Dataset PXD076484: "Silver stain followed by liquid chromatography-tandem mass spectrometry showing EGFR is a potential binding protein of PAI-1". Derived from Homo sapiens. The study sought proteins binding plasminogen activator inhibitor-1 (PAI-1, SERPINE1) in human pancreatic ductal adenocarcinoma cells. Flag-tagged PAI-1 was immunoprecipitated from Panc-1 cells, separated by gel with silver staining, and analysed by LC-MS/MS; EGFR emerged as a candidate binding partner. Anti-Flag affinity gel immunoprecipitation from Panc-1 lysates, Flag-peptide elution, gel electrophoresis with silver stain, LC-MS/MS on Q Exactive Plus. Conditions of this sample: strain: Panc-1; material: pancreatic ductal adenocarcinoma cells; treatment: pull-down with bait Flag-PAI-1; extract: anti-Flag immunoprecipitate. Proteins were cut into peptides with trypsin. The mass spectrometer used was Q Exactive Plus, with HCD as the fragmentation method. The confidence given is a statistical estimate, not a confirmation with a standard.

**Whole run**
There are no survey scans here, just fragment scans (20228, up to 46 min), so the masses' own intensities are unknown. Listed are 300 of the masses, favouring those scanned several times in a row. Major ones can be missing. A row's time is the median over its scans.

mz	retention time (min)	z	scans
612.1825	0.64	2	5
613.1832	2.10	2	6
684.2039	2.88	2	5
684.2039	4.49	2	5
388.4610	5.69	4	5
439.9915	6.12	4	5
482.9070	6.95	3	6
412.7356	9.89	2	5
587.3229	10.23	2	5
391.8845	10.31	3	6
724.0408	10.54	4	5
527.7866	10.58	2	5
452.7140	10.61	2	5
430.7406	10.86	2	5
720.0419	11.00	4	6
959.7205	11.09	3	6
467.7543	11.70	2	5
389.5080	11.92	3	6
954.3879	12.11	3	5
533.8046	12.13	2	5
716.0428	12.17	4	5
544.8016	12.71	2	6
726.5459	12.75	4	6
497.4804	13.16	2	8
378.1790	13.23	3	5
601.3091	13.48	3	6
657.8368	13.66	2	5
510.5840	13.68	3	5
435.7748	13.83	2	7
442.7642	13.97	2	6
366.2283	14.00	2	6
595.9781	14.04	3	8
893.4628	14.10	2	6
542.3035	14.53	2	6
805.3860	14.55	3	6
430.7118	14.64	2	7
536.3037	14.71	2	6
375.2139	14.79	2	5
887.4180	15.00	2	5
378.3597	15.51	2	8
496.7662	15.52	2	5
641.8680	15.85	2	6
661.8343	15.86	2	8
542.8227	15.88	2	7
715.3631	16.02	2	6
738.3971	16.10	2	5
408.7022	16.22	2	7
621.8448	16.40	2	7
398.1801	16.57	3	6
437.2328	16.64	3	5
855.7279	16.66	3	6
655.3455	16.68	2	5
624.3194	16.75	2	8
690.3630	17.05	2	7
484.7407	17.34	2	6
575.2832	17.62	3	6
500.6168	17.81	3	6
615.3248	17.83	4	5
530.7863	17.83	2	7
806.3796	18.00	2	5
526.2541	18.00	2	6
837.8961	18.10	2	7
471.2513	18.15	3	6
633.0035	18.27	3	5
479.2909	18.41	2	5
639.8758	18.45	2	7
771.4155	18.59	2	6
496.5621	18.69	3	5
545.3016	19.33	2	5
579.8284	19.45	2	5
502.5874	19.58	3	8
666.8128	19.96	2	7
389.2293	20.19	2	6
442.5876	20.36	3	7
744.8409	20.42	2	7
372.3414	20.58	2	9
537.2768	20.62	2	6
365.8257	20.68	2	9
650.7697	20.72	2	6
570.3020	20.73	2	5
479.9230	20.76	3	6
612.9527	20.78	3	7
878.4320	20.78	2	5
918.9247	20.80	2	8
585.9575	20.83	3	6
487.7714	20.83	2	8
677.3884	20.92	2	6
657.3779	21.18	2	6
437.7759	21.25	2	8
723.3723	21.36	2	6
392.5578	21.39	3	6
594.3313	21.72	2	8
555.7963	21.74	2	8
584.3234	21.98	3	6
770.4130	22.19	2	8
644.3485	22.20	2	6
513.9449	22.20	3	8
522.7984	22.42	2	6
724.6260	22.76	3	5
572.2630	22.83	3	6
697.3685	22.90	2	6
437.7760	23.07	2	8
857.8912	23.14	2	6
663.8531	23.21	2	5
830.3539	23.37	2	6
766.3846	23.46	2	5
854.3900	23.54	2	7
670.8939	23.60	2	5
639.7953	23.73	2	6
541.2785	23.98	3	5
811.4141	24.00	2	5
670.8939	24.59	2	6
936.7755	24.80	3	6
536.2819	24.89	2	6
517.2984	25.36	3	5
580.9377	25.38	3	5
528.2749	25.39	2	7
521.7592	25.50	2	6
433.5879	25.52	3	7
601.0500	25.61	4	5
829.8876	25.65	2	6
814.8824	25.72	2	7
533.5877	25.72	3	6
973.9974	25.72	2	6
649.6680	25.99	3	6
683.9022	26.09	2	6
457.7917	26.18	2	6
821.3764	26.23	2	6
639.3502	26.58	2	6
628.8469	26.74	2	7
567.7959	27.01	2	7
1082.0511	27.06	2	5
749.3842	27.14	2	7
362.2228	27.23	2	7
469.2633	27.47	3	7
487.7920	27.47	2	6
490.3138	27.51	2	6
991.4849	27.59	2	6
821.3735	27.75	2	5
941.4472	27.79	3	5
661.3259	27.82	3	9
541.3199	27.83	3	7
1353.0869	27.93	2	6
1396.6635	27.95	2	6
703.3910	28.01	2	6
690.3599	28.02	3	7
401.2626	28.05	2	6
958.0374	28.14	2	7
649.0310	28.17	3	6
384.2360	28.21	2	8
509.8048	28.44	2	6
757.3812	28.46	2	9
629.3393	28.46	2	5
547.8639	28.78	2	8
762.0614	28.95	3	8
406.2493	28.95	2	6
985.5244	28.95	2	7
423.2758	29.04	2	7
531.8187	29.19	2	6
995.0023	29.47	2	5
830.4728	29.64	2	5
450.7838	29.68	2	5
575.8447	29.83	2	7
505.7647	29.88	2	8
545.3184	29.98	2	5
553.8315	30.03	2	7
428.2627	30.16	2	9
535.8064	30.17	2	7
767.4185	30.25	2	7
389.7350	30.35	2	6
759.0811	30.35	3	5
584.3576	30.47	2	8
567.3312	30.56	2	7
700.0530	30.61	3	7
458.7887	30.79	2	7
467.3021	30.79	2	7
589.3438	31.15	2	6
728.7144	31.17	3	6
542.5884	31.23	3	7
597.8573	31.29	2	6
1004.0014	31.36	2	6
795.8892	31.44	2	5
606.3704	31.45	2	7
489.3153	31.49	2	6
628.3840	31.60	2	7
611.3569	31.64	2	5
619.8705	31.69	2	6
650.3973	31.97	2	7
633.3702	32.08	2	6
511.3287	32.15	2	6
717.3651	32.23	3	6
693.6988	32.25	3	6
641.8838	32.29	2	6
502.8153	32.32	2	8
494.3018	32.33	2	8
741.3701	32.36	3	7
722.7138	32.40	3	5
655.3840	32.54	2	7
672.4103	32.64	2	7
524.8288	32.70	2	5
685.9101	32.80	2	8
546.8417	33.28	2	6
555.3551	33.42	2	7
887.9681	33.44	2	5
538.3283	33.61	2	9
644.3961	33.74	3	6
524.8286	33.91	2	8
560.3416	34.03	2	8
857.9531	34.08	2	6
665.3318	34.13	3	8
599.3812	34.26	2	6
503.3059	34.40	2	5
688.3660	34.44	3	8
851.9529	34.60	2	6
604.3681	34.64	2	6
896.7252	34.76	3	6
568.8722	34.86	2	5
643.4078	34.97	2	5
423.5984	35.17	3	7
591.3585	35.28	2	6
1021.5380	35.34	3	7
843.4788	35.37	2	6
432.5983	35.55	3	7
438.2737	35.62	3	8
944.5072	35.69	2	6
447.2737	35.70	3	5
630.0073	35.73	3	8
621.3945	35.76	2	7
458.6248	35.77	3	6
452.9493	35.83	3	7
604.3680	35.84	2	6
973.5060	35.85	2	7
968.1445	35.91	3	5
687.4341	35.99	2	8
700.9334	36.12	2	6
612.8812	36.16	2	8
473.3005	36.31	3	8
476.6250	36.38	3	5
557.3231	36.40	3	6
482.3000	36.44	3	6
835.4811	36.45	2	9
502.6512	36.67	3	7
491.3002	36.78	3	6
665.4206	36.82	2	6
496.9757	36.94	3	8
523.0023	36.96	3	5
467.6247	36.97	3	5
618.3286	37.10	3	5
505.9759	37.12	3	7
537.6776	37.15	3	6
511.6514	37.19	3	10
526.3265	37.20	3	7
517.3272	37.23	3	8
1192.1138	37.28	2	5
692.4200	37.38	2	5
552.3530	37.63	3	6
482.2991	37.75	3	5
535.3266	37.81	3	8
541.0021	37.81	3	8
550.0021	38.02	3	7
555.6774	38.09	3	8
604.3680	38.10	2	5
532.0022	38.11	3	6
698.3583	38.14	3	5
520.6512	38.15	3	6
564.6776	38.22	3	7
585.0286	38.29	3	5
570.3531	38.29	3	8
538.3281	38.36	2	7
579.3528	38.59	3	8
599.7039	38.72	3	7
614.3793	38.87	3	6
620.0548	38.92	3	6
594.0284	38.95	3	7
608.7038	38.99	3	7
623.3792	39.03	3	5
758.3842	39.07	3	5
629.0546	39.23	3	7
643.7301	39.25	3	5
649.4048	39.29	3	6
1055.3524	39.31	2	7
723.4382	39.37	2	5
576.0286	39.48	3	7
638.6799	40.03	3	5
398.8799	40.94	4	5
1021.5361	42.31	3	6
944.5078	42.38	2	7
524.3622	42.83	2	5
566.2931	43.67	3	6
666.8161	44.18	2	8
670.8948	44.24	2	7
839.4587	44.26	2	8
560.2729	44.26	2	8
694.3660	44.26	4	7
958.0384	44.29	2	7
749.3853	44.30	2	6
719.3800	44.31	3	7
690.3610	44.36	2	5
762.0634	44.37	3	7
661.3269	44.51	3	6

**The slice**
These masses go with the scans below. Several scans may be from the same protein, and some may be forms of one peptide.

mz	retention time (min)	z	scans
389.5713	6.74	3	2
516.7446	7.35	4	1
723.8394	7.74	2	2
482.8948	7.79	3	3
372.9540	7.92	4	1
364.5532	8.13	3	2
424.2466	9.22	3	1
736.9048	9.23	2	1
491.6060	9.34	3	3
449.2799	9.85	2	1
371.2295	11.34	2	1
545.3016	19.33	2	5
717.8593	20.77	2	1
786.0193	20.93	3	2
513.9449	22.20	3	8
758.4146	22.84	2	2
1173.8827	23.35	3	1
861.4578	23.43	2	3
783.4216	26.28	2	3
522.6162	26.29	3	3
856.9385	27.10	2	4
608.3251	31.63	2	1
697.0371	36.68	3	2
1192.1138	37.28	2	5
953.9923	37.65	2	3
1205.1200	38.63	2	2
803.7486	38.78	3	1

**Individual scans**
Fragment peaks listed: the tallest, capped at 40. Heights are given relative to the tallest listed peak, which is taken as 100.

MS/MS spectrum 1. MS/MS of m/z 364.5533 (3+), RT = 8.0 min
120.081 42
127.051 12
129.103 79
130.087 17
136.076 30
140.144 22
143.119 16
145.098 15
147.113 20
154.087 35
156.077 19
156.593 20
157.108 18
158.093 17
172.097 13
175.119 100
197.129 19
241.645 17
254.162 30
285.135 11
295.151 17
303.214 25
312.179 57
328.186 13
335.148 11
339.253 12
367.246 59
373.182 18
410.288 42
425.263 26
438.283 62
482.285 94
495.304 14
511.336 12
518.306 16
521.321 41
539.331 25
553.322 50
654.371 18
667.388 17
Rank 1: RPIATAGLHR
Est. probability: 99%
From: NADH dehydrogenase [ubiquinone] 1 subunit C2 (NDUFC2, O95298) (or a close relative)
Fragment matches:
ion	m/z
y1 +R	175.12
y2 +H	312.18
y2(2+)	156.59
y3 +L	425.26
y4 +G	482.29
y4(2+)	241.65
y5 +A	553.32
y6 +T	654.37
b2 +RP	254.16
b3 +I	367.25
b4 +A	438.28
b5 +T	539.33
b7 +AG	667.39
y1-H2O	157.11
y1-NH3	158.09
y2-NH3	295.15
b5-H2O	521.32
a3	339.25
a4	410.29
a5	511.34

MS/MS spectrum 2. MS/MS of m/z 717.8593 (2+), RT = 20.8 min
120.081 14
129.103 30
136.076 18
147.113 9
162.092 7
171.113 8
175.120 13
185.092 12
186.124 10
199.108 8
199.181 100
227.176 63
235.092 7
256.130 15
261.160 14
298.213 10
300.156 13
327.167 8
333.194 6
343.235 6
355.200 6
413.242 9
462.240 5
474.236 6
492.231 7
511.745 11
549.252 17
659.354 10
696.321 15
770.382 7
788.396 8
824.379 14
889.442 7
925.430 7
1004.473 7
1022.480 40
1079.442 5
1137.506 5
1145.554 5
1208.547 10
Rank 1: LLADPTGAFGKETD
Est. probability: 99%
From: Peroxiredoxin-5, mitochondrial (PRDX5, P30044)
Fragment matches:
ion	m/z
y2 +TD	235.09
y4 +KE	492.23
y5 +G	549.25
y6 +F	696.32
y8 +GA	824.38
y9 +T	925.43
y10 +P	1022.48
y10(2+)	511.75
y11 +D	1137.51
y12 +A	1208.55
b2 +LL	227.18
b3 +A	298.21
b4 +D	413.24
y10-H2O	1004.47
a2	199.18
PT-CO internal	171.11
GK internal	186.12
PT internal	199.11
PTG internal	256.13
LAD internal	300.16
PTGA internal	327.17
FGK internal	333.19
PTGAF internal	474.24
Imm-F	120.08

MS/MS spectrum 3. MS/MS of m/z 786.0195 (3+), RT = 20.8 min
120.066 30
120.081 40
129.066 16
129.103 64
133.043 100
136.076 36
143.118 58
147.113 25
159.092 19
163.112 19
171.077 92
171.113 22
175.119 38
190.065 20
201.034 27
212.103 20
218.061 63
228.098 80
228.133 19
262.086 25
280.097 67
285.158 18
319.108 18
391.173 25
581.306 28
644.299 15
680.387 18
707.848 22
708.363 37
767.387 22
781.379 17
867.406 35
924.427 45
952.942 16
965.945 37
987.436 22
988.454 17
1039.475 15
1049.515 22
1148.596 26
Rank 1: GLTEGLHGFHVHEFGDNTAGC(cam)T
Est. probability: 90%
From: Superoxide dismutase [Cu-Zn] (SOD1, P00441)
Fragment matches:
ion	m/z
y1 +T	120.07
y2 +C(cam)	280.10
b2 +GL	171.11
b7	708.36
b10 +GFH	1049.52
b11 +V	1148.60
b13(2+) +HE	707.85
b14(2+) +F	781.38
b16(2+) +GD	867.41
b17(2+) +N	924.43
y2-H2O	262.09
y3-H2O	319.11
b18-H2O(2+)	965.95
a2	143.12
Imm-F	120.08
Imm-C(cam)	133.04

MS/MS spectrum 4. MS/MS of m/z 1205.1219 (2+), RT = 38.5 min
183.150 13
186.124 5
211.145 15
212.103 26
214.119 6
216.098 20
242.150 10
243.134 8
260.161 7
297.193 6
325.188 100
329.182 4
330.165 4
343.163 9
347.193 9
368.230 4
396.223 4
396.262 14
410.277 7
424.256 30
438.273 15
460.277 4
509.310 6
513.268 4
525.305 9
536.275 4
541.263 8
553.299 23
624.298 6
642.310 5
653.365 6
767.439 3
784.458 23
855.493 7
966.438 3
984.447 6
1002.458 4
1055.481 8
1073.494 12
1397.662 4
Rank 1: (+26)-ALNVEPDGTGLTC(cam)SLAPNIISQL
Est. probability: 40%
Runners-up: none of these (60%)
From: Peroxiredoxin-5, mitochondrial (PRDX5, P30044), if the peptide is right
Fragment matches:
ion	m/z
y2 +QL	260.16
y3 +S	347.19
y4 +I	460.28
y7 +PNI	784.46
y8 +A	855.49
b2 +(+26)-AL	211.15
b3 +N	325.19
b4 +V	424.26
b5 +E	553.30
y2-H2O	242.15
y2-NH3	243.13
y3-H2O	329.18
y3-NH3	330.17
b5-NH3	536.28
a2	183.15
a3	297.19
a4	396.26
a5	525.31
NV-CO internal	186.12
PN internal	212.10
NV internal	214.12
SQ internal	216.10
NVE internal	343.16
LAPN internal	396.22
PNII internal	438.27
PDGTGL internal	541.26
PNIISQ internal	653.37

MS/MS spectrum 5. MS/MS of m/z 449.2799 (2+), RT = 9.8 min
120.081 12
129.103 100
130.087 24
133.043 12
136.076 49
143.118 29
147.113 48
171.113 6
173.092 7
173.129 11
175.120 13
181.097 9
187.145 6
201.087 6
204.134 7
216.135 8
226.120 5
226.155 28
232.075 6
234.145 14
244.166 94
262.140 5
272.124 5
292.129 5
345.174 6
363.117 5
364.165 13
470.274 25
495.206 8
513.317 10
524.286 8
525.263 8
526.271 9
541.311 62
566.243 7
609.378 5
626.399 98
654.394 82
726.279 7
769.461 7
Rank 1: RLAEALPK
Est. probability: 99%
From: Transcription factor BTF3 (BTF3, P20290)
Fragment matches:
ion	m/z
y1 +K	147.11
y2 +P	244.17
b4	470.27
b5 +A	541.31
b6 +L	654.39
y1-H2O	129.10
y1-NH3	130.09
y2-H2O	226.16
b5-NH3	524.29
a5	513.32
a6	626.40
AEA internal	272.12

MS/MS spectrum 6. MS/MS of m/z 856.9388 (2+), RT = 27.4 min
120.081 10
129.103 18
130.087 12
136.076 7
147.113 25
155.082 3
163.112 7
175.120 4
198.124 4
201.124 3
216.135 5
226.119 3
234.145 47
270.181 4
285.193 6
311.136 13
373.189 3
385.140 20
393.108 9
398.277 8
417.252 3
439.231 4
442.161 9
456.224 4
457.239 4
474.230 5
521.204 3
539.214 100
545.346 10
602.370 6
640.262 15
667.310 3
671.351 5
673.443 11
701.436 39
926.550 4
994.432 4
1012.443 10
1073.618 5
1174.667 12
Rank 1: KGVLFGVPGAFTPGC(triox)SK
Est. probability: 90%
From: Peroxiredoxin-5, mitochondrial (PRDX5, P30044)
Fragment matches:
ion	m/z
y1 +K	147.11
y2 +S	234.15
y3 +C(triox)	385.14
y4 +G	442.16
y5 +P	539.21
y6 +T	640.26
y10	1012.44
b3 +KGV	285.19
b4 +L	398.28
b5 +F	545.35
b6 +G	602.37
b7 +V	701.44
b10 +PGA	926.55
b11 +F	1073.62
b12 +T	1174.67
y1-H2O	129.10
y1-NH3	130.09
y2-H2O	216.14
y5-H2O	521.20
y10-H2O	994.43
a7	673.44
PG internal	155.08
PGA internal	226.12
GVL internal	270.18
PGAF internal	373.19
PGC(triox)S internal	393.11
GVLF internal	417.25
Imm-F	120.08

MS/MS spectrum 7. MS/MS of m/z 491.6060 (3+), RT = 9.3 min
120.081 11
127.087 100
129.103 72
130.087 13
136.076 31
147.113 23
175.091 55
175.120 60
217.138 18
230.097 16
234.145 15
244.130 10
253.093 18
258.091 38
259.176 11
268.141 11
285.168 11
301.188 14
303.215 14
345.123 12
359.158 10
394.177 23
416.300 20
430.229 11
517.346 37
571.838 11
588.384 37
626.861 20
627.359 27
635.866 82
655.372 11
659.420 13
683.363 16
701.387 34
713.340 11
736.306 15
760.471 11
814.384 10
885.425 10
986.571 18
Rank 1: AMQRPETAATLKR
Est. probability: 99%
From: Small ribosomal subunit protein bS6m (MRPS6, P82932)
Fragment matches:
ion	m/z
y1 +R	175.12
y2 +K	303.22
y3 +L	416.30
y4 +T	517.35
y4(2+)	259.18
y5 +A	588.38
y6 +A	659.42
y7 +T	760.47
y9 +PE	986.57
y10(2+) +R	571.84
y11(2+) +Q	635.87
y12(2+) +M	701.39
b4(2+)	244.13
b6 +PE	713.34
b7 +T	814.38
b8 +A	885.43
y11-H2O(2+)	626.86
y11-NH3(2+)	627.36
a2	175.09
QR internal	285.17

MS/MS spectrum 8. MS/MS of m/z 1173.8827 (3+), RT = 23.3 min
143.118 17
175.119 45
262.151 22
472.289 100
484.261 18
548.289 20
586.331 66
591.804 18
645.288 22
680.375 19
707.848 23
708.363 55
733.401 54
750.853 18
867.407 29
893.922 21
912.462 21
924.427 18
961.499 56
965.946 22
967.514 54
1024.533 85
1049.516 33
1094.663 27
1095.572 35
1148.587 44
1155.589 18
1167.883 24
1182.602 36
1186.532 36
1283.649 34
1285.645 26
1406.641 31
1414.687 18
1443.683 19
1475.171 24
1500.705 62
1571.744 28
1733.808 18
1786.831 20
Compared with scan 3, this peptide measures about 1163.59 Da heavier. Shared peaks include that scan's b7, b10, b11, b13(2+), b16(2+) and b17(2+). Moved by the same mass: scan 3's y1 to 1283.65 (y12 here), y2 to 1443.68 (y13 here).
Rank 1: GLTEGLHGFHVHEFGDNTAGC(cam)TSAGPHFNPLSR
Est. probability: 99%
From: Superoxide dismutase [Cu-Zn] (SOD1, P00441)
Fragment matches:
ion	m/z
y1 +R	175.12
y2 +S	262.15
y4 +PL	472.29
y5 +N	586.33
y6 +F	733.40
y8 +PH	967.51
y8(2+)	484.26
y9 +G	1024.53
y10 +A	1095.57
y10(2+)	548.29
y11 +S	1182.60
y11(2+)	591.80
y12 +T	1283.65
y13 +C(cam)	1443.68
y14 +G	1500.71
y14(2+)	750.85
y15 +A	1571.74
y17 +NT	1786.83
y17(2+)	893.92
y22(2+)	1186.53
y26(2+)	1406.64
y27(2+) +H	1475.17
b7	708.36
b9 +GF	912.46
b10 +H	1049.52
b11 +V	1148.59
b12 +H	1285.65
b13 +E	1414.69
b13(2+)	707.85
b16 +FGD	1733.81
b16(2+)	867.41
b17(2+) +N	924.43
b18-H2O(2+)	965.95
a2	143.12
a7	680.38
p-H2O(3+)	1167.88

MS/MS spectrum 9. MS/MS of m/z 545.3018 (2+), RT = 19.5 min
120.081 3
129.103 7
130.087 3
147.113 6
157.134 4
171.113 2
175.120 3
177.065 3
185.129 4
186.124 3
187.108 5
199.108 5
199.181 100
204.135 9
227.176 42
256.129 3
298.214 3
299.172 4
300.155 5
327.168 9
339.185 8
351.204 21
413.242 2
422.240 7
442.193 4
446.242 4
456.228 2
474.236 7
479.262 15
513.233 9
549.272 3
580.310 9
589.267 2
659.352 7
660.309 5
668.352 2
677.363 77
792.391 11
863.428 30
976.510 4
Against scan 2, the neutral mass is about 345.12 Da lighter. Recurring here: that scan's b2, b3 and b4. Moved by the same mass: scan 2's y4 to 147.11 (y1 here), y5 to 204.14 (y2 here), y6 to 351.20 (y3 here), y8 to 479.26 (y5 here), y9 to 580.31 (y6 here).
Rank 1: LLADPTGAFGK
Est. probability: 99%
From: Peroxiredoxin-5, mitochondrial (PRDX5, P30044)
Fragment matches:
ion	m/z
y1 +K	147.11
y2 +G	204.14
y3 +F	351.20
y4 +A	422.24
y5 +G	479.26
y6 +T	580.31
y7 +P	677.36
y7(2+)	339.19
y8 +D	792.39
y9 +A	863.43
y10 +L	976.51
b2 +LL	227.18
b3 +A	298.21
b4 +D	413.24
y1-H2O	129.10
y1-NH3	130.09
y2-H2O	186.12
y2-NH3	187.11
y7-H2O	659.35
a2	199.18
LA-CO internal	157.13
PT-CO internal	171.11
LA internal	185.13
PT internal	199.11
PTG internal	256.13
LAD internal	300.16
PTGA internal	327.17
PTGAF internal	474.24
Imm-F	120.08

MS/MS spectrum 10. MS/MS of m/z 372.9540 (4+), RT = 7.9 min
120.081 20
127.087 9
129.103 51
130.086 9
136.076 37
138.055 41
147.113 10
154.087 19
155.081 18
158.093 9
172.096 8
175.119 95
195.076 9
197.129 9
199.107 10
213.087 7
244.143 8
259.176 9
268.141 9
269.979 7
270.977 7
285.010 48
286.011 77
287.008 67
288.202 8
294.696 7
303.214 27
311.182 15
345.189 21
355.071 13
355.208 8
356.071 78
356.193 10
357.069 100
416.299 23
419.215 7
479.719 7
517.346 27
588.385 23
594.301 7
Compared with scan 7, this peptide measures about 15.99 Da heavier. The peaks in common include that scan's y1, y2, y3, y4, y4(2+) and y5.
Rank 1: AM(ox)QRPETAATLKR
Est. probability: 90%
From: Small ribosomal subunit protein bS6m (MRPS6, P82932)
Fragment matches:
ion	m/z
y1 +R	175.12
y2 +K	303.21
y3 +L	416.30
y4 +T	517.35
y4(2+)	259.18
y5 +A	588.39
y5(2+)	294.70
y1-NH3	158.09
b2-CH4SO	155.08

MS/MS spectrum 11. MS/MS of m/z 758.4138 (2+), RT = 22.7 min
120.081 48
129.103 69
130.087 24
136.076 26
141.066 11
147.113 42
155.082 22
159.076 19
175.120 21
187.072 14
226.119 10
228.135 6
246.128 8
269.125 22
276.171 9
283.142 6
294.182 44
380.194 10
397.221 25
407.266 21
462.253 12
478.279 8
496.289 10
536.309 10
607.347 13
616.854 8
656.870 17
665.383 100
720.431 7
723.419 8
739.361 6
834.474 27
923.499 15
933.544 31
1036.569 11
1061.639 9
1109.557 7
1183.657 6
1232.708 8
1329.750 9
Rank 1: GEPGNKVNLAELFK
Est. probability: 99%
From: Peroxiredoxin-5, mitochondrial (PRDX5, P30044)
Fragment matches:
ion	m/z
y1 +K	147.11
y2 +F	294.18
y3 +L	407.27
y4 +E	536.31
y5 +A	607.35
y6 +L	720.43
y7 +N	834.47
y8 +V	933.54
y9 +K	1061.64
y11 +GN	1232.71
y11(2+)	616.85
y12 +P	1329.75
y12(2+)	665.38
b2 +GE	187.07
b11	1109.56
y1-H2O	129.10
y1-NH3	130.09
y2-H2O	276.17
y12-NH3(2+)	656.87
a2	159.08
PG internal	155.08
NL internal	228.14
PGN internal	269.13
PGNK internal	397.22
PGNKV internal	496.29
Imm-F	120.08

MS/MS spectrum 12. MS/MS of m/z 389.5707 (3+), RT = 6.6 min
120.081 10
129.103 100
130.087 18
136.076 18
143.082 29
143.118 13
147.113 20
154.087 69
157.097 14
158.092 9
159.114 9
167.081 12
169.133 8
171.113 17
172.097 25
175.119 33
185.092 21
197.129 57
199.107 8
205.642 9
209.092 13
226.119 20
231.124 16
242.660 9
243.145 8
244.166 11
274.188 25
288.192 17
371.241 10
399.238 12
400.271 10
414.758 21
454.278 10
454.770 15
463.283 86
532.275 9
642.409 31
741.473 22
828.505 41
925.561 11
Rank 1: AAVPSVNKRPK
Est. probability: 99%
From: Protein MANBAL (MANBAL, Q9NQG1)
Fragment matches:
ion	m/z
y1 +K	147.11
y2 +P	244.17
y3 +R	400.27
y5 +NK	642.41
y6 +V	741.47
y6(2+)	371.24
y7 +S	828.51
y7(2+)	414.76
y8 +P	925.56
y8(2+)	463.28
b2 +AA	143.08
y1-H2O	129.10
y1-NH3	130.09
y8-H2O(2+)	454.28
y8-NH3(2+)	454.77

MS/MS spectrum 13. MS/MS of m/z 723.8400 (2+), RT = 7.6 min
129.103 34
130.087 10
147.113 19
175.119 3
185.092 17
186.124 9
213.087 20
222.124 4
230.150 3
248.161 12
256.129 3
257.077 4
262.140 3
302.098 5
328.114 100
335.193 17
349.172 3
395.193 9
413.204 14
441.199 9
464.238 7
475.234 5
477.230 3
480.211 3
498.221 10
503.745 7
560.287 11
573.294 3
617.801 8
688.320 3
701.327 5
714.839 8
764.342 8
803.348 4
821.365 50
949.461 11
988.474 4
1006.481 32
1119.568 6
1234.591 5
Rank 1: (+26)-ADDLGKGGNEESTK
Est. probability: 80%
Runners-up: none of these (20%)
From: Superoxide dismutase [Cu-Zn] (SOD1, P00441), if the peptide is right
Fragment matches:
ion	m/z
y1 +K	147.11
y2 +T	248.16
y3 +S	335.19
y4 +E	464.24
y7 +GNE	764.34
y8 +G	821.37
y9 +K	949.46
y9(2+)	475.23
y10 +G	1006.48
y10(2+)	503.75
y11 +L	1119.57
y11(2+)	560.29
y12 +D	1234.59
y12(2+)	617.80
b2 +(+26)-AD	213.09
b3 +D	328.11
b4 +L	441.20
b5 +G	498.22
y1-H2O	129.10
y1-NH3	130.09
y2-H2O	230.15
y8-H2O	803.35
y10-H2O	988.47
b5-H2O	480.21
a2	185.09
a4	413.20
p-H2O(2+)	714.84
GK internal	186.12

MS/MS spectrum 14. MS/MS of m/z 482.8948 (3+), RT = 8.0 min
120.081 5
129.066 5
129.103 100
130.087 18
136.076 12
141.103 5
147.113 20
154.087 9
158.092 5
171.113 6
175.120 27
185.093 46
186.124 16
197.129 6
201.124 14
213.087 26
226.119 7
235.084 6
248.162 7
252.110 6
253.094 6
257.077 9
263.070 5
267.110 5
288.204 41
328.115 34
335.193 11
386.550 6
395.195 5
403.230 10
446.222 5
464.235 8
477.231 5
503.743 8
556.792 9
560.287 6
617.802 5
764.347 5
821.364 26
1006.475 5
Rank 1: (+26)-ADDLGKGGNEESTK
Est. probability: 85%
Runners-up: none of these (15%)
From: Superoxide dismutase [Cu-Zn] (SOD1, P00441)
Fragment matches:
ion	m/z
y1 +K	147.11
y2 +T	248.16
y3 +S	335.19
y4 +E	464.24
y7 +GNE	764.35
y8 +G	821.36
y10 +GK	1006.48
y10(2+)	503.74
y11(2+) +L	560.29
y12(2+) +D	617.80
b2 +(+26)-AD	213.09
b3 +D	328.12
y1-H2O	129.10
y1-NH3	130.09
y4-H2O	446.22
a2	185.09
LG internal	171.11
GK internal	186.12

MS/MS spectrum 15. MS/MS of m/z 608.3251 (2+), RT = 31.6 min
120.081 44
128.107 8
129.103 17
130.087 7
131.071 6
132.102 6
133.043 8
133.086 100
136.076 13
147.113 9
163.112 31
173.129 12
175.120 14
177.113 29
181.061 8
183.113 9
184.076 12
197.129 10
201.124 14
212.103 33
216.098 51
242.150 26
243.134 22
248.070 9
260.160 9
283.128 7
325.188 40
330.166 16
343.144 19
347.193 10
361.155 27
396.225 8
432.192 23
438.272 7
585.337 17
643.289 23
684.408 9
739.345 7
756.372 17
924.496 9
Rank 1: C(cam)SLAPNIISQL
Est. probability: 99%
From: Peroxiredoxin-5, mitochondrial (PRDX5, P30044)
Fragment matches:
ion	m/z
y1 +L	132.10
y2 +Q	260.16
y3 +S	347.19
b2 +C(cam)S	248.07
b3 +L	361.16
b4 +A	432.19
b6 +PN	643.29
b7 +I	756.37
y2-H2O	242.15
y2-NH3	243.13
y3-NH3	330.17
b3-H2O	343.14
b7-NH3	739.35
a1	133.04
PNI internal	325.19
LAPN internal	396.23
PNII internal	438.27

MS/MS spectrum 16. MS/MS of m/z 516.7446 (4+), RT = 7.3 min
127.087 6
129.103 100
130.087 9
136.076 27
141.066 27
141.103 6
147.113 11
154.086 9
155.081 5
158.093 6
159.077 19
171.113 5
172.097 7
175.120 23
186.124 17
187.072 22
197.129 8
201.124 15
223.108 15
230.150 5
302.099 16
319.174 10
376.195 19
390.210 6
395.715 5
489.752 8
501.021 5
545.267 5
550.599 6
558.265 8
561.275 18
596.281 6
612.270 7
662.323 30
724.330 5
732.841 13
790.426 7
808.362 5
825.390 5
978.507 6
Rank 1: ADDLGKGGNEESTKTGNAGSR
Est. probability: 99%
From: Superoxide dismutase [Cu-Zn] (SOD1, P00441)
Fragment matches:
ion	m/z
y1 +R	175.12
y3 +GS	319.17
y4 +A	390.21
y6 +GN	561.28
y7 +T	662.32
y8 +K	790.43
y8(2+)	395.72
y10 +ST	978.51
y10(2+)	489.75
y15(2+)	732.84
y17(2+) +GK	825.39
y17(3+)	550.60
b2 +AD	187.07
b3 +D	302.10
y1-NH3	158.09
y11-H2O(2+)	545.27
y15-NH3(2+)	724.33
a2	159.08

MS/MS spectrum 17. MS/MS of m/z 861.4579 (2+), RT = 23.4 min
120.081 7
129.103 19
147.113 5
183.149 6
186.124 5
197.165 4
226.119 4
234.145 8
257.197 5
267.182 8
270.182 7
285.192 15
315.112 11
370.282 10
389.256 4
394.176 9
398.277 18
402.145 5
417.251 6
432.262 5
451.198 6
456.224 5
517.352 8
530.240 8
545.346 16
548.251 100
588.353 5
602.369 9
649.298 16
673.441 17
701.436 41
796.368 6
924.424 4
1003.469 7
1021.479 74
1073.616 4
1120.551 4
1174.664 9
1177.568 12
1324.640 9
Relative to scan 6, this peptide measures about 9.04 Da heavier. The peaks in common include scan 6's b4, b5, b6, b7, b11, b12, y1 and y2. Shifted by that mass: scan 6's y3 to 394.18, y4 to 451.20, y5 to 548.25, y6 to 649.30, y10 to 1021.48.
Rank 1: KGVLFGVPGAFTPGC(cam)SK
Est. probability: 99%
From: Peroxiredoxin-5, mitochondrial (PRDX5, P30044)
Fragment matches:
ion	m/z
y1 +K	147.11
y2 +S	234.15
y3 +C(cam)	394.18
y4 +G	451.20
y5 +P	548.25
y6 +T	649.30
y7 +F	796.37
y9 +GA	924.42
y10 +P	1021.48
y11 +V	1120.55
y12 +G	1177.57
y13 +F	1324.64
b2 +KG	186.12
b3 +V	285.19
b4 +L	398.28
b5 +F	545.35
b6 +G	602.37
b7 +V	701.44
b11	1073.62
b12 +T	1174.66
y1-H2O	129.10
y5-H2O	530.24
y10-H2O	1003.47
b3-H2O	267.18
a3	257.20
a4	370.28
a5	517.35
a7	673.44
PGA internal	226.12
GVL internal	270.18
PGC(cam) internal	315.11
PGC(cam)S internal	402.15
GVLF internal	417.25
Imm-F	120.08

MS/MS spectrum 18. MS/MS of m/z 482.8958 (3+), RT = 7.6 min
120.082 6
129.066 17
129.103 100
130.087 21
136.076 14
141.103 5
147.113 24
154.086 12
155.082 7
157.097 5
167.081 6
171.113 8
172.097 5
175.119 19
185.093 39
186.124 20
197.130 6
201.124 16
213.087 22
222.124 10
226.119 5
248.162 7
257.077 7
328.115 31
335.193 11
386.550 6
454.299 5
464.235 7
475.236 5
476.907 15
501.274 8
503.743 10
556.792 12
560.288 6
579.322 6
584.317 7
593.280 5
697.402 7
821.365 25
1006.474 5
The same precursor as scan 14 and at about the same time. Shared peaks include scan 14's y1, y2, y3, y4, y8, y10, y10(2+) and y11(2+).
Rank 1: (+26)-ADDLGKGGNEESTK
Est. probability: 85%
Runners-up: none of these (15%)
From: Superoxide dismutase [Cu-Zn] (SOD1, P00441)
Fragment matches:
ion	m/z
y1 +K	147.11
y2 +T	248.16
y3 +S	335.19
y4 +E	464.24
y5 +E	593.28
y8 +GGN	821.37
y9(2+) +K	475.24
y10 +G	1006.47
y10(2+)	503.74
y11(2+) +L	560.29
b2 +(+26)-AD	213.09
b3 +D	328.12
y1-H2O	129.10
y1-NH3	130.09
a2	185.09

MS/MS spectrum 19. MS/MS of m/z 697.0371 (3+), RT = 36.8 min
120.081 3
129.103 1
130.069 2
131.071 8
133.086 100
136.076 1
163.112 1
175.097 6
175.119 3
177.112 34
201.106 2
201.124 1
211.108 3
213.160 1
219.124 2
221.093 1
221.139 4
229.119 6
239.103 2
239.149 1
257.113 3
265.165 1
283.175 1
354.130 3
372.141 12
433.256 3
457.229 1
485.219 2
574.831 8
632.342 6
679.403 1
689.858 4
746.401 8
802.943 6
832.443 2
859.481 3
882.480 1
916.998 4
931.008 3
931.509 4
Rank 1: (+26)-ETDLLLDDSLVSIFGNRR
Est. probability: 35%
Runners-up: none of these (65%)
From: Peroxiredoxin-5, mitochondrial (PRDX5, P30044), if the peptide is right
Fragment matches:
ion	m/z
y1 +R	175.12
y10(2+)	574.83
y11(2+) +D	632.34
y12(2+) +D	689.86
y13(2+) +L	746.40
y14(2+) +L	802.94
y15(2+) +L	859.48
y16(2+) +D	917.00
b2 +(+26)-ET	257.11
b3 +D	372.14
y7-NH3	832.44
y8-NH3	931.51
b2-H2O	239.10
b3-H2O	354.13
a2	229.12
LLDD internal	457.23
Imm-F	120.08

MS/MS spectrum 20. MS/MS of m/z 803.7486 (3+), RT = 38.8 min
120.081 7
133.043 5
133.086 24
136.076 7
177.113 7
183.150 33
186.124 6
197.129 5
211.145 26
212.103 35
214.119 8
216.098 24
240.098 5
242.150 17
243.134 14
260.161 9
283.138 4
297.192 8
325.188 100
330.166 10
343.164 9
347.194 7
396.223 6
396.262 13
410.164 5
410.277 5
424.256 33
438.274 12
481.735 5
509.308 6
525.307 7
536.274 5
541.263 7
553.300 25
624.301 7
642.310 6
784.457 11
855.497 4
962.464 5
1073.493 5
Rank 1: (+26)-ALNVEPDGTGLTC(cam)SLAPNIISQL
Est. probability: 40%
Runners-up: none of these (60%)
From: Peroxiredoxin-5, mitochondrial (PRDX5, P30044), if the peptide is right
Fragment matches:
ion	m/z
y2 +QL	260.16
y3 +S	347.19
y7	784.46
y8 +A	855.50
b2 +(+26)-AL	211.15
b3 +N	325.19
b4 +V	424.26
b5 +E	553.30
y2-H2O	242.15
y2-NH3	243.13
y3-NH3	330.17
b5-NH3	536.27
b10-H2O	962.46
a2	183.15
a3	297.19
a4	396.26
a5	525.31
NV-CO internal	186.12
PN internal	212.10
NV internal	214.12
SQ internal	216.10
NVE internal	343.16
LAPN internal	396.22
PNII internal	438.27
PDGTGL internal	541.26
Imm-C(cam)	133.04

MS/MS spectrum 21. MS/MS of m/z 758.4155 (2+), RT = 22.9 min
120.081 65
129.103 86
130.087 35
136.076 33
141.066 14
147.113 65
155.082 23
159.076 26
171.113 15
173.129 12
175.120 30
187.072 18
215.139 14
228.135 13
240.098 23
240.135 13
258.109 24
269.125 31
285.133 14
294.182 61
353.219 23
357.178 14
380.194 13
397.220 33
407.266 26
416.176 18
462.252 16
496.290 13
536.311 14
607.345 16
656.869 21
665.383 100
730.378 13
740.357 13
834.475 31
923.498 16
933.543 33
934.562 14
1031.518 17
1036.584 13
Same precursor as scan 11 and at about the same time. Recurring here: scan 11's y1, y2, y3, y4, y5, y7, y8 and y12(2+).
Rank 1: GEPGNKVNLAELFK
Est. probability: 99%
From: Peroxiredoxin-5, mitochondrial (PRDX5, P30044)
Fragment matches:
ion	m/z
y1 +K	147.11
y2 +F	294.18
y3 +L	407.27
y4 +E	536.31
y5 +A	607.35
y7 +NL	834.48
y8 +V	933.54
y12(2+)	665.38
b2 +GE	187.07
y1-H2O	129.10
y1-NH3	130.09
y12-NH3(2+)	656.87
a2	159.08
PG internal	155.08
NL internal	228.14
PGN internal	269.13
PGNK internal	397.22
PGNKV internal	496.29
Imm-F	120.08

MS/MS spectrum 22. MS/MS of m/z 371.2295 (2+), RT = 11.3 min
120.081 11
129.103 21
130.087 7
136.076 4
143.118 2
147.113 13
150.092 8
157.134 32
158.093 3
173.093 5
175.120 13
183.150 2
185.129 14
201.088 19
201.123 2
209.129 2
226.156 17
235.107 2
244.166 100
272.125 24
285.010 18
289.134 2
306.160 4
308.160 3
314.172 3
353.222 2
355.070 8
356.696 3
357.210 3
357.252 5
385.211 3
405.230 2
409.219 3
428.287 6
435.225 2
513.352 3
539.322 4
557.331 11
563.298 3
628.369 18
Relative to scan 5, this peptide measures about 156.10 Da lighter. The peaks in common include scan 5's y1 and y2. Moved by the same mass: scan 5's b4 to 314.17 (b3 here), b5 to 385.21 (b4 here).
Rank 1: LAEALPK
Est. probability: 99%
From: Transcription factor BTF3 (BTF3, P20290)
Fragment matches:
ion	m/z
y1 +K	147.11
y2 +P	244.17
y3 +L	357.25
y4 +A	428.29
y5 +E	557.33
y6 +A	628.37
b2 +LA	185.13
b3 +E	314.17
b4 +A	385.21
y1-H2O	129.10
y1-NH3	130.09
y2-H2O	226.16
y5-H2O	539.32
a2	157.13
AE-CO internal	173.09
AE internal	201.09
AEA internal	272.13

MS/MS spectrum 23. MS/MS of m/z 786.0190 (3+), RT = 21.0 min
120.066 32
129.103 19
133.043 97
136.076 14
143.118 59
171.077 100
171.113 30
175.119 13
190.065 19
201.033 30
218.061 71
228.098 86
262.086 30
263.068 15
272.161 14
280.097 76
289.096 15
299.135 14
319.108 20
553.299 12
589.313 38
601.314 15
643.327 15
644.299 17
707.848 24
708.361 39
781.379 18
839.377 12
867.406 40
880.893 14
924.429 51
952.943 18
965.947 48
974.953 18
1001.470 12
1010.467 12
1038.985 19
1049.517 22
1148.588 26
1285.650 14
The same precursor as scan 3 and at about the same time. Shared peaks include scan 3's b10, b11, b13(2+), b14(2+), b16(2+), b17(2+), y1 and y2.
Rank 1: GLTEGLHGFHVHEFGDNTAGC(cam)T
Est. probability: 99%
From: Superoxide dismutase [Cu-Zn] (SOD1, P00441)
Fragment matches:
ion	m/z
y1 +T	120.07
y2 +C(cam)	280.10
b2 +GL	171.11
b3 +T	272.16
b10	1049.52
b11 +V	1148.59
b12 +H	1285.65
b12(2+)	643.33
b13(2+) +E	707.85
b14(2+) +F	781.38
b16(2+) +GD	867.41
b17(2+) +N	924.43
b18(2+) +T	974.95
b19(2+) +A	1010.47
b20(2+) +G	1038.99
y2-H2O	262.09
y3-H2O	319.11
b6-H2O	553.30
b18-H2O(2+)	965.95
b19-H2O(2+)	1001.47
a2	143.12
GC(cam)-CO internal	190.07
GC(cam) internal	218.06
AGC(cam) internal	289.10
Imm-C(cam)	133.04

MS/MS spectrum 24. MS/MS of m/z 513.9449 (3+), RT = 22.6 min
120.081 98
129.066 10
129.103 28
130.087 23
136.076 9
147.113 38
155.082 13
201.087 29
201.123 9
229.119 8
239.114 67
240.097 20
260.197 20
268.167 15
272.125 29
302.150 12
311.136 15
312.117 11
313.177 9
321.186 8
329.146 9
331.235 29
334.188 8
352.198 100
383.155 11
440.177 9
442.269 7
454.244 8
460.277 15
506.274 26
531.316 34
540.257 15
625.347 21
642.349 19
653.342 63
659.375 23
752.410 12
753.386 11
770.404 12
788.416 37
Rank 1: THLPGFVEQAEALK
Est. probability: 99%
From: Peroxiredoxin-5, mitochondrial (PRDX5, P30044)
Fragment matches:
ion	m/z
y1 +K	147.11
y2 +L	260.20
y3 +A	331.24
y4 +E	460.28
y5 +A	531.32
y6 +Q	659.38
y7 +E	788.42
b2 +TH	239.11
b3 +L	352.20
b5 +PG	506.27
b6 +F	653.34
b7 +V	752.41
y1-H2O	129.10
y1-NH3	130.09
y4-H2O	442.27
y6-NH3	642.35
y6-H2O(2+)	321.19
y7-H2O	770.40
b3-H2O	334.19
a6	625.35
PG internal	155.08
AE internal	201.09
VE-CO internal	201.12
VE internal	229.12
LPG internal	268.17
AEA internal	272.13
PGF internal	302.15
EQA-H2O internal	311.14
EQA internal	329.15
Imm-F	120.08

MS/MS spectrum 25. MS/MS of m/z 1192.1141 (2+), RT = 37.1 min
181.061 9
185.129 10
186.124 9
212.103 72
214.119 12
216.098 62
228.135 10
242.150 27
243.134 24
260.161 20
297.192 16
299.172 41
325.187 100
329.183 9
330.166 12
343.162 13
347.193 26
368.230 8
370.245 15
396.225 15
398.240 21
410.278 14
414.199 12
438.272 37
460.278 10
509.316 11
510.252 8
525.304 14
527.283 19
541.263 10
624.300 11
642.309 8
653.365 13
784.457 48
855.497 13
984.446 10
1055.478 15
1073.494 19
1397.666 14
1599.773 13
Against scan 15, the neutral mass is about 1167.58 Da heavier. The peaks in common include that scan's y2 and y3. Shifted by that mass: scan 15's b4 to 1599.77 (b16 here).
Rank 1: ALNVEPDGTGLTC(cam)SLAPNIISQL
Est. probability: 85%
Runners-up: none of these (15%)
From: Peroxiredoxin-5, mitochondrial (PRDX5, P30044)
Fragment matches:
ion	m/z
y2 +QL	260.16
y3 +S	347.19
y4 +I	460.28
y7 +PNI	784.46
y8 +A	855.50
b2 +AL	185.13
b3 +N	299.17
b4 +V	398.24
b5 +E	527.28
b16	1599.77
y2-H2O	242.15
y2-NH3	243.13
y3-H2O	329.18
y3-NH3	330.17
b5-NH3	510.25
a4	370.25
GTG internal	216.10
PNI internal	325.19
NVE internal	343.16
LAPN internal	396.23
PNII internal	438.27
PNIIS internal	525.30
PDGTGL internal	541.26
PNIISQ internal	653.37

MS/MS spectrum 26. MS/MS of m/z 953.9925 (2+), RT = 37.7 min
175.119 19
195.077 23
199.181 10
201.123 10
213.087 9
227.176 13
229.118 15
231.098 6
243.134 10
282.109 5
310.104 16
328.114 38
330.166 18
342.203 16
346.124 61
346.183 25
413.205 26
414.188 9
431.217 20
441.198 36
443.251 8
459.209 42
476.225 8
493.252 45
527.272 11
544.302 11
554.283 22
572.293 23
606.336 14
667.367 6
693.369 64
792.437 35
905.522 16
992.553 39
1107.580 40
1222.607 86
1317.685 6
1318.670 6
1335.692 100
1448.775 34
Rank 1: ETDLLLDDSLVSIFGNR
Est. probability: 99%
From: Peroxiredoxin-5, mitochondrial (PRDX5, P30044)
Fragment matches:
ion	m/z
y1 +R	175.12
y3 +GN	346.18
y4 +F	493.25
y5 +I	606.34
y6 +S	693.37
y7 +V	792.44
y8 +L	905.52
y9 +S	992.55
y10 +D	1107.58
y11 +D	1222.61
y12 +L	1335.69
y13 +L	1448.78
b2 +ET	231.10
b3 +D	346.12
b4 +L	459.21
b5 +L	572.29
y4-NH3	476.23
y12-H2O	1317.69
y12-NH3	1318.67
b2-H2O	213.09
b3-H2O	328.11
b4-H2O	441.20
b6-H2O	667.37
a4	431.22
a5	544.30
LL-CO internal	199.18
SL internal	201.12
LL internal	227.18
DL internal	229.12
TDL internal	330.17
DLL internal	342.20
TDLL internal	443.25

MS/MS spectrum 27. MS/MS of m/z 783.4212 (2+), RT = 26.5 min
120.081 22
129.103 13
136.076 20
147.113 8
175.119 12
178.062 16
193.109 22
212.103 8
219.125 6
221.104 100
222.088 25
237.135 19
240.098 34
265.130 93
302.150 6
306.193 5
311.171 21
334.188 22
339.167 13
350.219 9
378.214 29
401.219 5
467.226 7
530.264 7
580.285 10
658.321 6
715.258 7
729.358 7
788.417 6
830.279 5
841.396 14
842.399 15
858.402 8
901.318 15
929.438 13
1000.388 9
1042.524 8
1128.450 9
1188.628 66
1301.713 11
Rank 1: (+26)-THLPGFVEQAEALK
Est. probability: 35%
Runners-up: none of these (65%)
From: Peroxiredoxin-5, mitochondrial (PRDX5, P30044), if the peptide is right
Fragment matches:
ion	m/z
y1 +K	147.11
y7	788.42
y11	1188.63
y12 +L	1301.71
b2 +(+26)-TH	265.13
b3 +L	378.21
y1-H2O	129.10
a2	237.14
a3	350.22
PGF internal	302.15
PGFV internal	401.22
PGFVE internal	530.26
PGFVEQ internal	658.32
Imm-F	120.08

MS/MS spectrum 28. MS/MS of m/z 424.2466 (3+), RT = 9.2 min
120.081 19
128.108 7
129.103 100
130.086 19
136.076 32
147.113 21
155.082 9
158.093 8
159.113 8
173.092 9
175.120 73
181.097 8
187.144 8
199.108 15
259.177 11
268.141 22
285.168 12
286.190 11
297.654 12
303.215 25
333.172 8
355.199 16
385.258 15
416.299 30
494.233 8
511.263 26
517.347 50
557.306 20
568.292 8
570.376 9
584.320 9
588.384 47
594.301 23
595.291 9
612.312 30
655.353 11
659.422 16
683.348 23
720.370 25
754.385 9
Compared with scan 7, the neutral mass is about 202.08 Da lighter. Recurring here: scan 7's y1, y2, y3, y4, y4(2+), y5 and y6. Shifted by that mass: that scan's b6 to 511.26 (b4 here), b7 to 612.31 (b5 here), b8 to 683.35 (b6 here).
Rank 1: QRPETAATLKR
Est. probability: 99%
From: Small ribosomal subunit protein bS6m (MRPS6, P82932)
Fragment matches:
ion	m/z
y1 +R	175.12
y2 +K	303.22
y3 +L	416.30
y4 +T	517.35
y4(2+)	259.18
y5 +A	588.38
y6 +A	659.42
b2 +QR	285.17
b4 +PE	511.26
b5 +T	612.31
b6 +A	683.35
b7 +A	754.39
y1-NH3	158.09
y2-NH3	286.19
y5-H2O	570.38
b2-NH3	268.14
b4-NH3	494.23
b5-H2O	594.30
b5-H2O(2+)	297.65
b6-H2O(2+)	333.17
a5	584.32
a6	655.35
TA-H2O internal	155.08
TA internal	173.09

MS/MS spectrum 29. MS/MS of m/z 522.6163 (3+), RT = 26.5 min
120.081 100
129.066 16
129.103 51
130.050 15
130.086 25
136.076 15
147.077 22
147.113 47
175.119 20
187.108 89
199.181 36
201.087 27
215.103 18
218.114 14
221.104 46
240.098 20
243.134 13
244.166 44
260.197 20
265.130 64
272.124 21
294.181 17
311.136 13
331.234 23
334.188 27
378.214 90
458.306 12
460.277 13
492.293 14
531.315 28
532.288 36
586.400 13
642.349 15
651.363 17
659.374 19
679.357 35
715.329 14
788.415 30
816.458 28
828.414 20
Compared with scan 24, the neutral mass is about 26.01 Da heavier. Shared peaks include scan 24's y1, y2, y3, y4, y5, y6 and y7. Shifted by that mass: scan 24's b2 to 265.13, b3 to 378.21, b5 to 532.29, b6 to 679.36.
Rank 1: (+26)-THLPGFVEQAEALK
Est. probability: 85%
Runners-up: none of these (15%)
From: Peroxiredoxin-5, mitochondrial (PRDX5, P30044)
Fragment matches:
ion	m/z
y1 +K	147.11
y2 +L	260.20
y3 +A	331.23
y4 +E	460.28
y5 +A	531.32
y6 +Q	659.37
y7 +E	788.42
y12(2+)	651.36
b2 +(+26)-TH	265.13
b3 +L	378.21
b5 +PG	532.29
b6 +F	679.36
y1-H2O	129.10
y1-NH3	130.09
y6-NH3	642.35
AE internal	201.09
AEA internal	272.12
Imm-F	120.08

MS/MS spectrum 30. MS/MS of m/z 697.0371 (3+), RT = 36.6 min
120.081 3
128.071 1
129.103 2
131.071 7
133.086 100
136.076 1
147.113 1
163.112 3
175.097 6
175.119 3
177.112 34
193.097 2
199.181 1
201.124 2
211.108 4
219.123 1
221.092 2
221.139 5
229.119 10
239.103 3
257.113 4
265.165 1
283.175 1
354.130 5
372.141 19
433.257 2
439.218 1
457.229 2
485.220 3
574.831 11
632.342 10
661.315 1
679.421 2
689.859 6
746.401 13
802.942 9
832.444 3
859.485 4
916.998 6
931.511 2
Rank 1: (+26)-ETDLLLDDSLVSIFGNRR
Est. probability: 40%
Runners-up: none of these (60%)
From: Peroxiredoxin-5, mitochondrial (PRDX5, P30044), if the peptide is right
Fragment matches:
ion	m/z
y1 +R	175.12
y10(2+)	574.83
y11(2+) +D	632.34
y12(2+) +D	689.86
y13(2+) +L	746.40
y14(2+) +L	802.94
y15(2+) +L	859.49
y16(2+) +D	917.00
b2 +(+26)-ET	257.11
b3 +D	372.14
b4 +L	485.22
y7-NH3	832.44
y8-NH3	931.51
b2-H2O	239.10
b3-H2O	354.13
a1	128.07
a2	229.12
a4	457.23
Imm-F	120.08

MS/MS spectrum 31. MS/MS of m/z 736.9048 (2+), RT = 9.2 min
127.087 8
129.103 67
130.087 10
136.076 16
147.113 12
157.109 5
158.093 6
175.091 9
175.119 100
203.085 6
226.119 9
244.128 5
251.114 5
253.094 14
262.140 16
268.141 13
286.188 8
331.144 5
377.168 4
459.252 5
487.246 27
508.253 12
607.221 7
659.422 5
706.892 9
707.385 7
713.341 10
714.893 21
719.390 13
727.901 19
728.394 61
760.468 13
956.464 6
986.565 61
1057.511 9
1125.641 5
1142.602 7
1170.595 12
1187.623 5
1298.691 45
The same neutral mass as scan 7, in a different charge state and at about the same time. Shared peaks include that scan's b6, y1, y6, y7 and y9.
Rank 1: AMQRPETAATLKR
Est. probability: 99%
From: Small ribosomal subunit protein bS6m (MRPS6, P82932)
Fragment matches:
ion	m/z
y1 +R	175.12
y6	659.42
y7 +T	760.47
y9 +PE	986.57
b2 +AM	203.09
b3 +Q	331.14
b4 +R	487.25
b6 +PE	713.34
b9 +TAA	956.46
b10 +T	1057.51
b11 +L	1170.60
b12 +K	1298.69
y1-H2O	157.11
y1-NH3	158.09
y2-NH3	286.19
y10-NH3	1125.64
a2	175.09
a4	459.25
a11	1142.60
p-H2O(2+)	727.90
p-NH3(2+)	728.39
TAA-H2O internal	226.12
TAA internal	244.13

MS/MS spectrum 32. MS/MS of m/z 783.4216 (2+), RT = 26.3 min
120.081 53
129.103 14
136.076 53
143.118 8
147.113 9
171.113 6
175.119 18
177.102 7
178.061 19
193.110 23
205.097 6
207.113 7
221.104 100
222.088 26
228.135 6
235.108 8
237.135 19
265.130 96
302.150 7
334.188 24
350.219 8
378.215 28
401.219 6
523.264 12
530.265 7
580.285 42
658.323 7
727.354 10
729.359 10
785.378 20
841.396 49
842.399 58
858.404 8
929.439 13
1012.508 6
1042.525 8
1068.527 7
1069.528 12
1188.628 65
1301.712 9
Rank 1: (+26)-THLPGFVEQAEALK
Est. probability: 25%
Runners-up: none of these (75%)
From: Peroxiredoxin-5, mitochondrial (PRDX5, P30044), if the peptide is right
Fragment matches:
ion	m/z
y1 +K	147.11
y11	1188.63
y12 +L	1301.71
b2 +(+26)-TH	265.13
b3 +L	378.22
y1-H2O	129.10
a2	237.14
a3	350.22
PGF internal	302.15
PGFV internal	401.22
PGFVE internal	530.27
PGFVEQ internal	658.32
Imm-F	120.08

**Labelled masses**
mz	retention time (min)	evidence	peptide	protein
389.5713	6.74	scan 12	AAVPSVNKRPK	MANBAL
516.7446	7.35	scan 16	ADDLGKGGNEESTKTGNAGSR	SOD1
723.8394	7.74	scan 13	(+26)-ADDLGKGGNEESTK (uncertain)	SOD1, if the peptide is right
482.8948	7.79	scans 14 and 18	(+26)-ADDLGKGGNEESTK	SOD1
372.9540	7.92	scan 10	AM(ox)QRPETAATLKR	MRPS6
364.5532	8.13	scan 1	RPIATAGLHR	NDUFC2 (or a close relative)
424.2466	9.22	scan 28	QRPETAATLKR	MRPS6
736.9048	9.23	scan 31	AMQRPETAATLKR	MRPS6
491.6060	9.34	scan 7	AMQRPETAATLKR	MRPS6
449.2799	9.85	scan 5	RLAEALPK	BTF3
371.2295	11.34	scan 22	LAEALPK	BTF3
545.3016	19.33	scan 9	LLADPTGAFGK	PRDX5
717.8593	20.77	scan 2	LLADPTGAFGKETD	PRDX5
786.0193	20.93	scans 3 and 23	GLTEGLHGFHVHEFGDNTAGC(cam)T	SOD1
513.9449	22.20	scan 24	THLPGFVEQAEALK	PRDX5
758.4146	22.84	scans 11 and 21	GEPGNKVNLAELFK	PRDX5
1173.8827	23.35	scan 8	GLTEGLHGFHVHEFGDNTAGC(cam)TSAGPHFNPLSR	SOD1
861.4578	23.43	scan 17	KGVLFGVPGAFTPGC(cam)SK	PRDX5
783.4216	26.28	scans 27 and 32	(+26)-THLPGFVEQAEALK (only a guess)	PRDX5, if the peptide is right
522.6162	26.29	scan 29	(+26)-THLPGFVEQAEALK	PRDX5
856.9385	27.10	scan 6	KGVLFGVPGAFTPGC(triox)SK	PRDX5
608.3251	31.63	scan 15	C(cam)SLAPNIISQL	PRDX5
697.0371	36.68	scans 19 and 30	(+26)-ETDLLLDDSLVSIFGNRR (only a guess)	PRDX5, if the peptide is right
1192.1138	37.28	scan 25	ALNVEPDGTGLTC(cam)SLAPNIISQL	PRDX5
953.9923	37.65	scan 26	ETDLLLDDSLVSIFGNR	PRDX5
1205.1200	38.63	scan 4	(+26)-ALNVEPDGTGLTC(cam)SLAPNIISQL (only a guess)	PRDX5, if the peptide is right
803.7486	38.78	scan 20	(+26)-ALNVEPDGTGLTC(cam)SLAPNIISQL (only a guess)	PRDX5, if the peptide is right

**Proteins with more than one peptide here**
- Scans 2, 6, 9, 11, 15, 17, 21, 24, 25, 26 and 29: 8 peptides of Peroxiredoxin-5, mitochondrial (PRDX5, P30044). These scans cover residues 70-83, 86-116, 149-176 and 192-214 of its 214 residues. Scans 4, 19, 20, 27, 30 and 32 may belong here too.
- Scans 3, 8, 14, 16, 18 and 23: 4 peptides of Superoxide dismutase [Cu-Zn] (SOD1, P00441). These scans cover residues 38-70 and 124-144 of its 154 residues. Scan 13 may belong here too.
- Scans 5 and 22: 2 peptides of Transcription factor BTF3 (BTF3, P20290). These scans cover residues 164-171 of its 206 residues.
- Scans 7, 10, 28 and 31: 2 peptides of Small ribosomal subunit protein bS6m (MRPS6, P82932). These scans cover residues 12-24 of its 125 residues.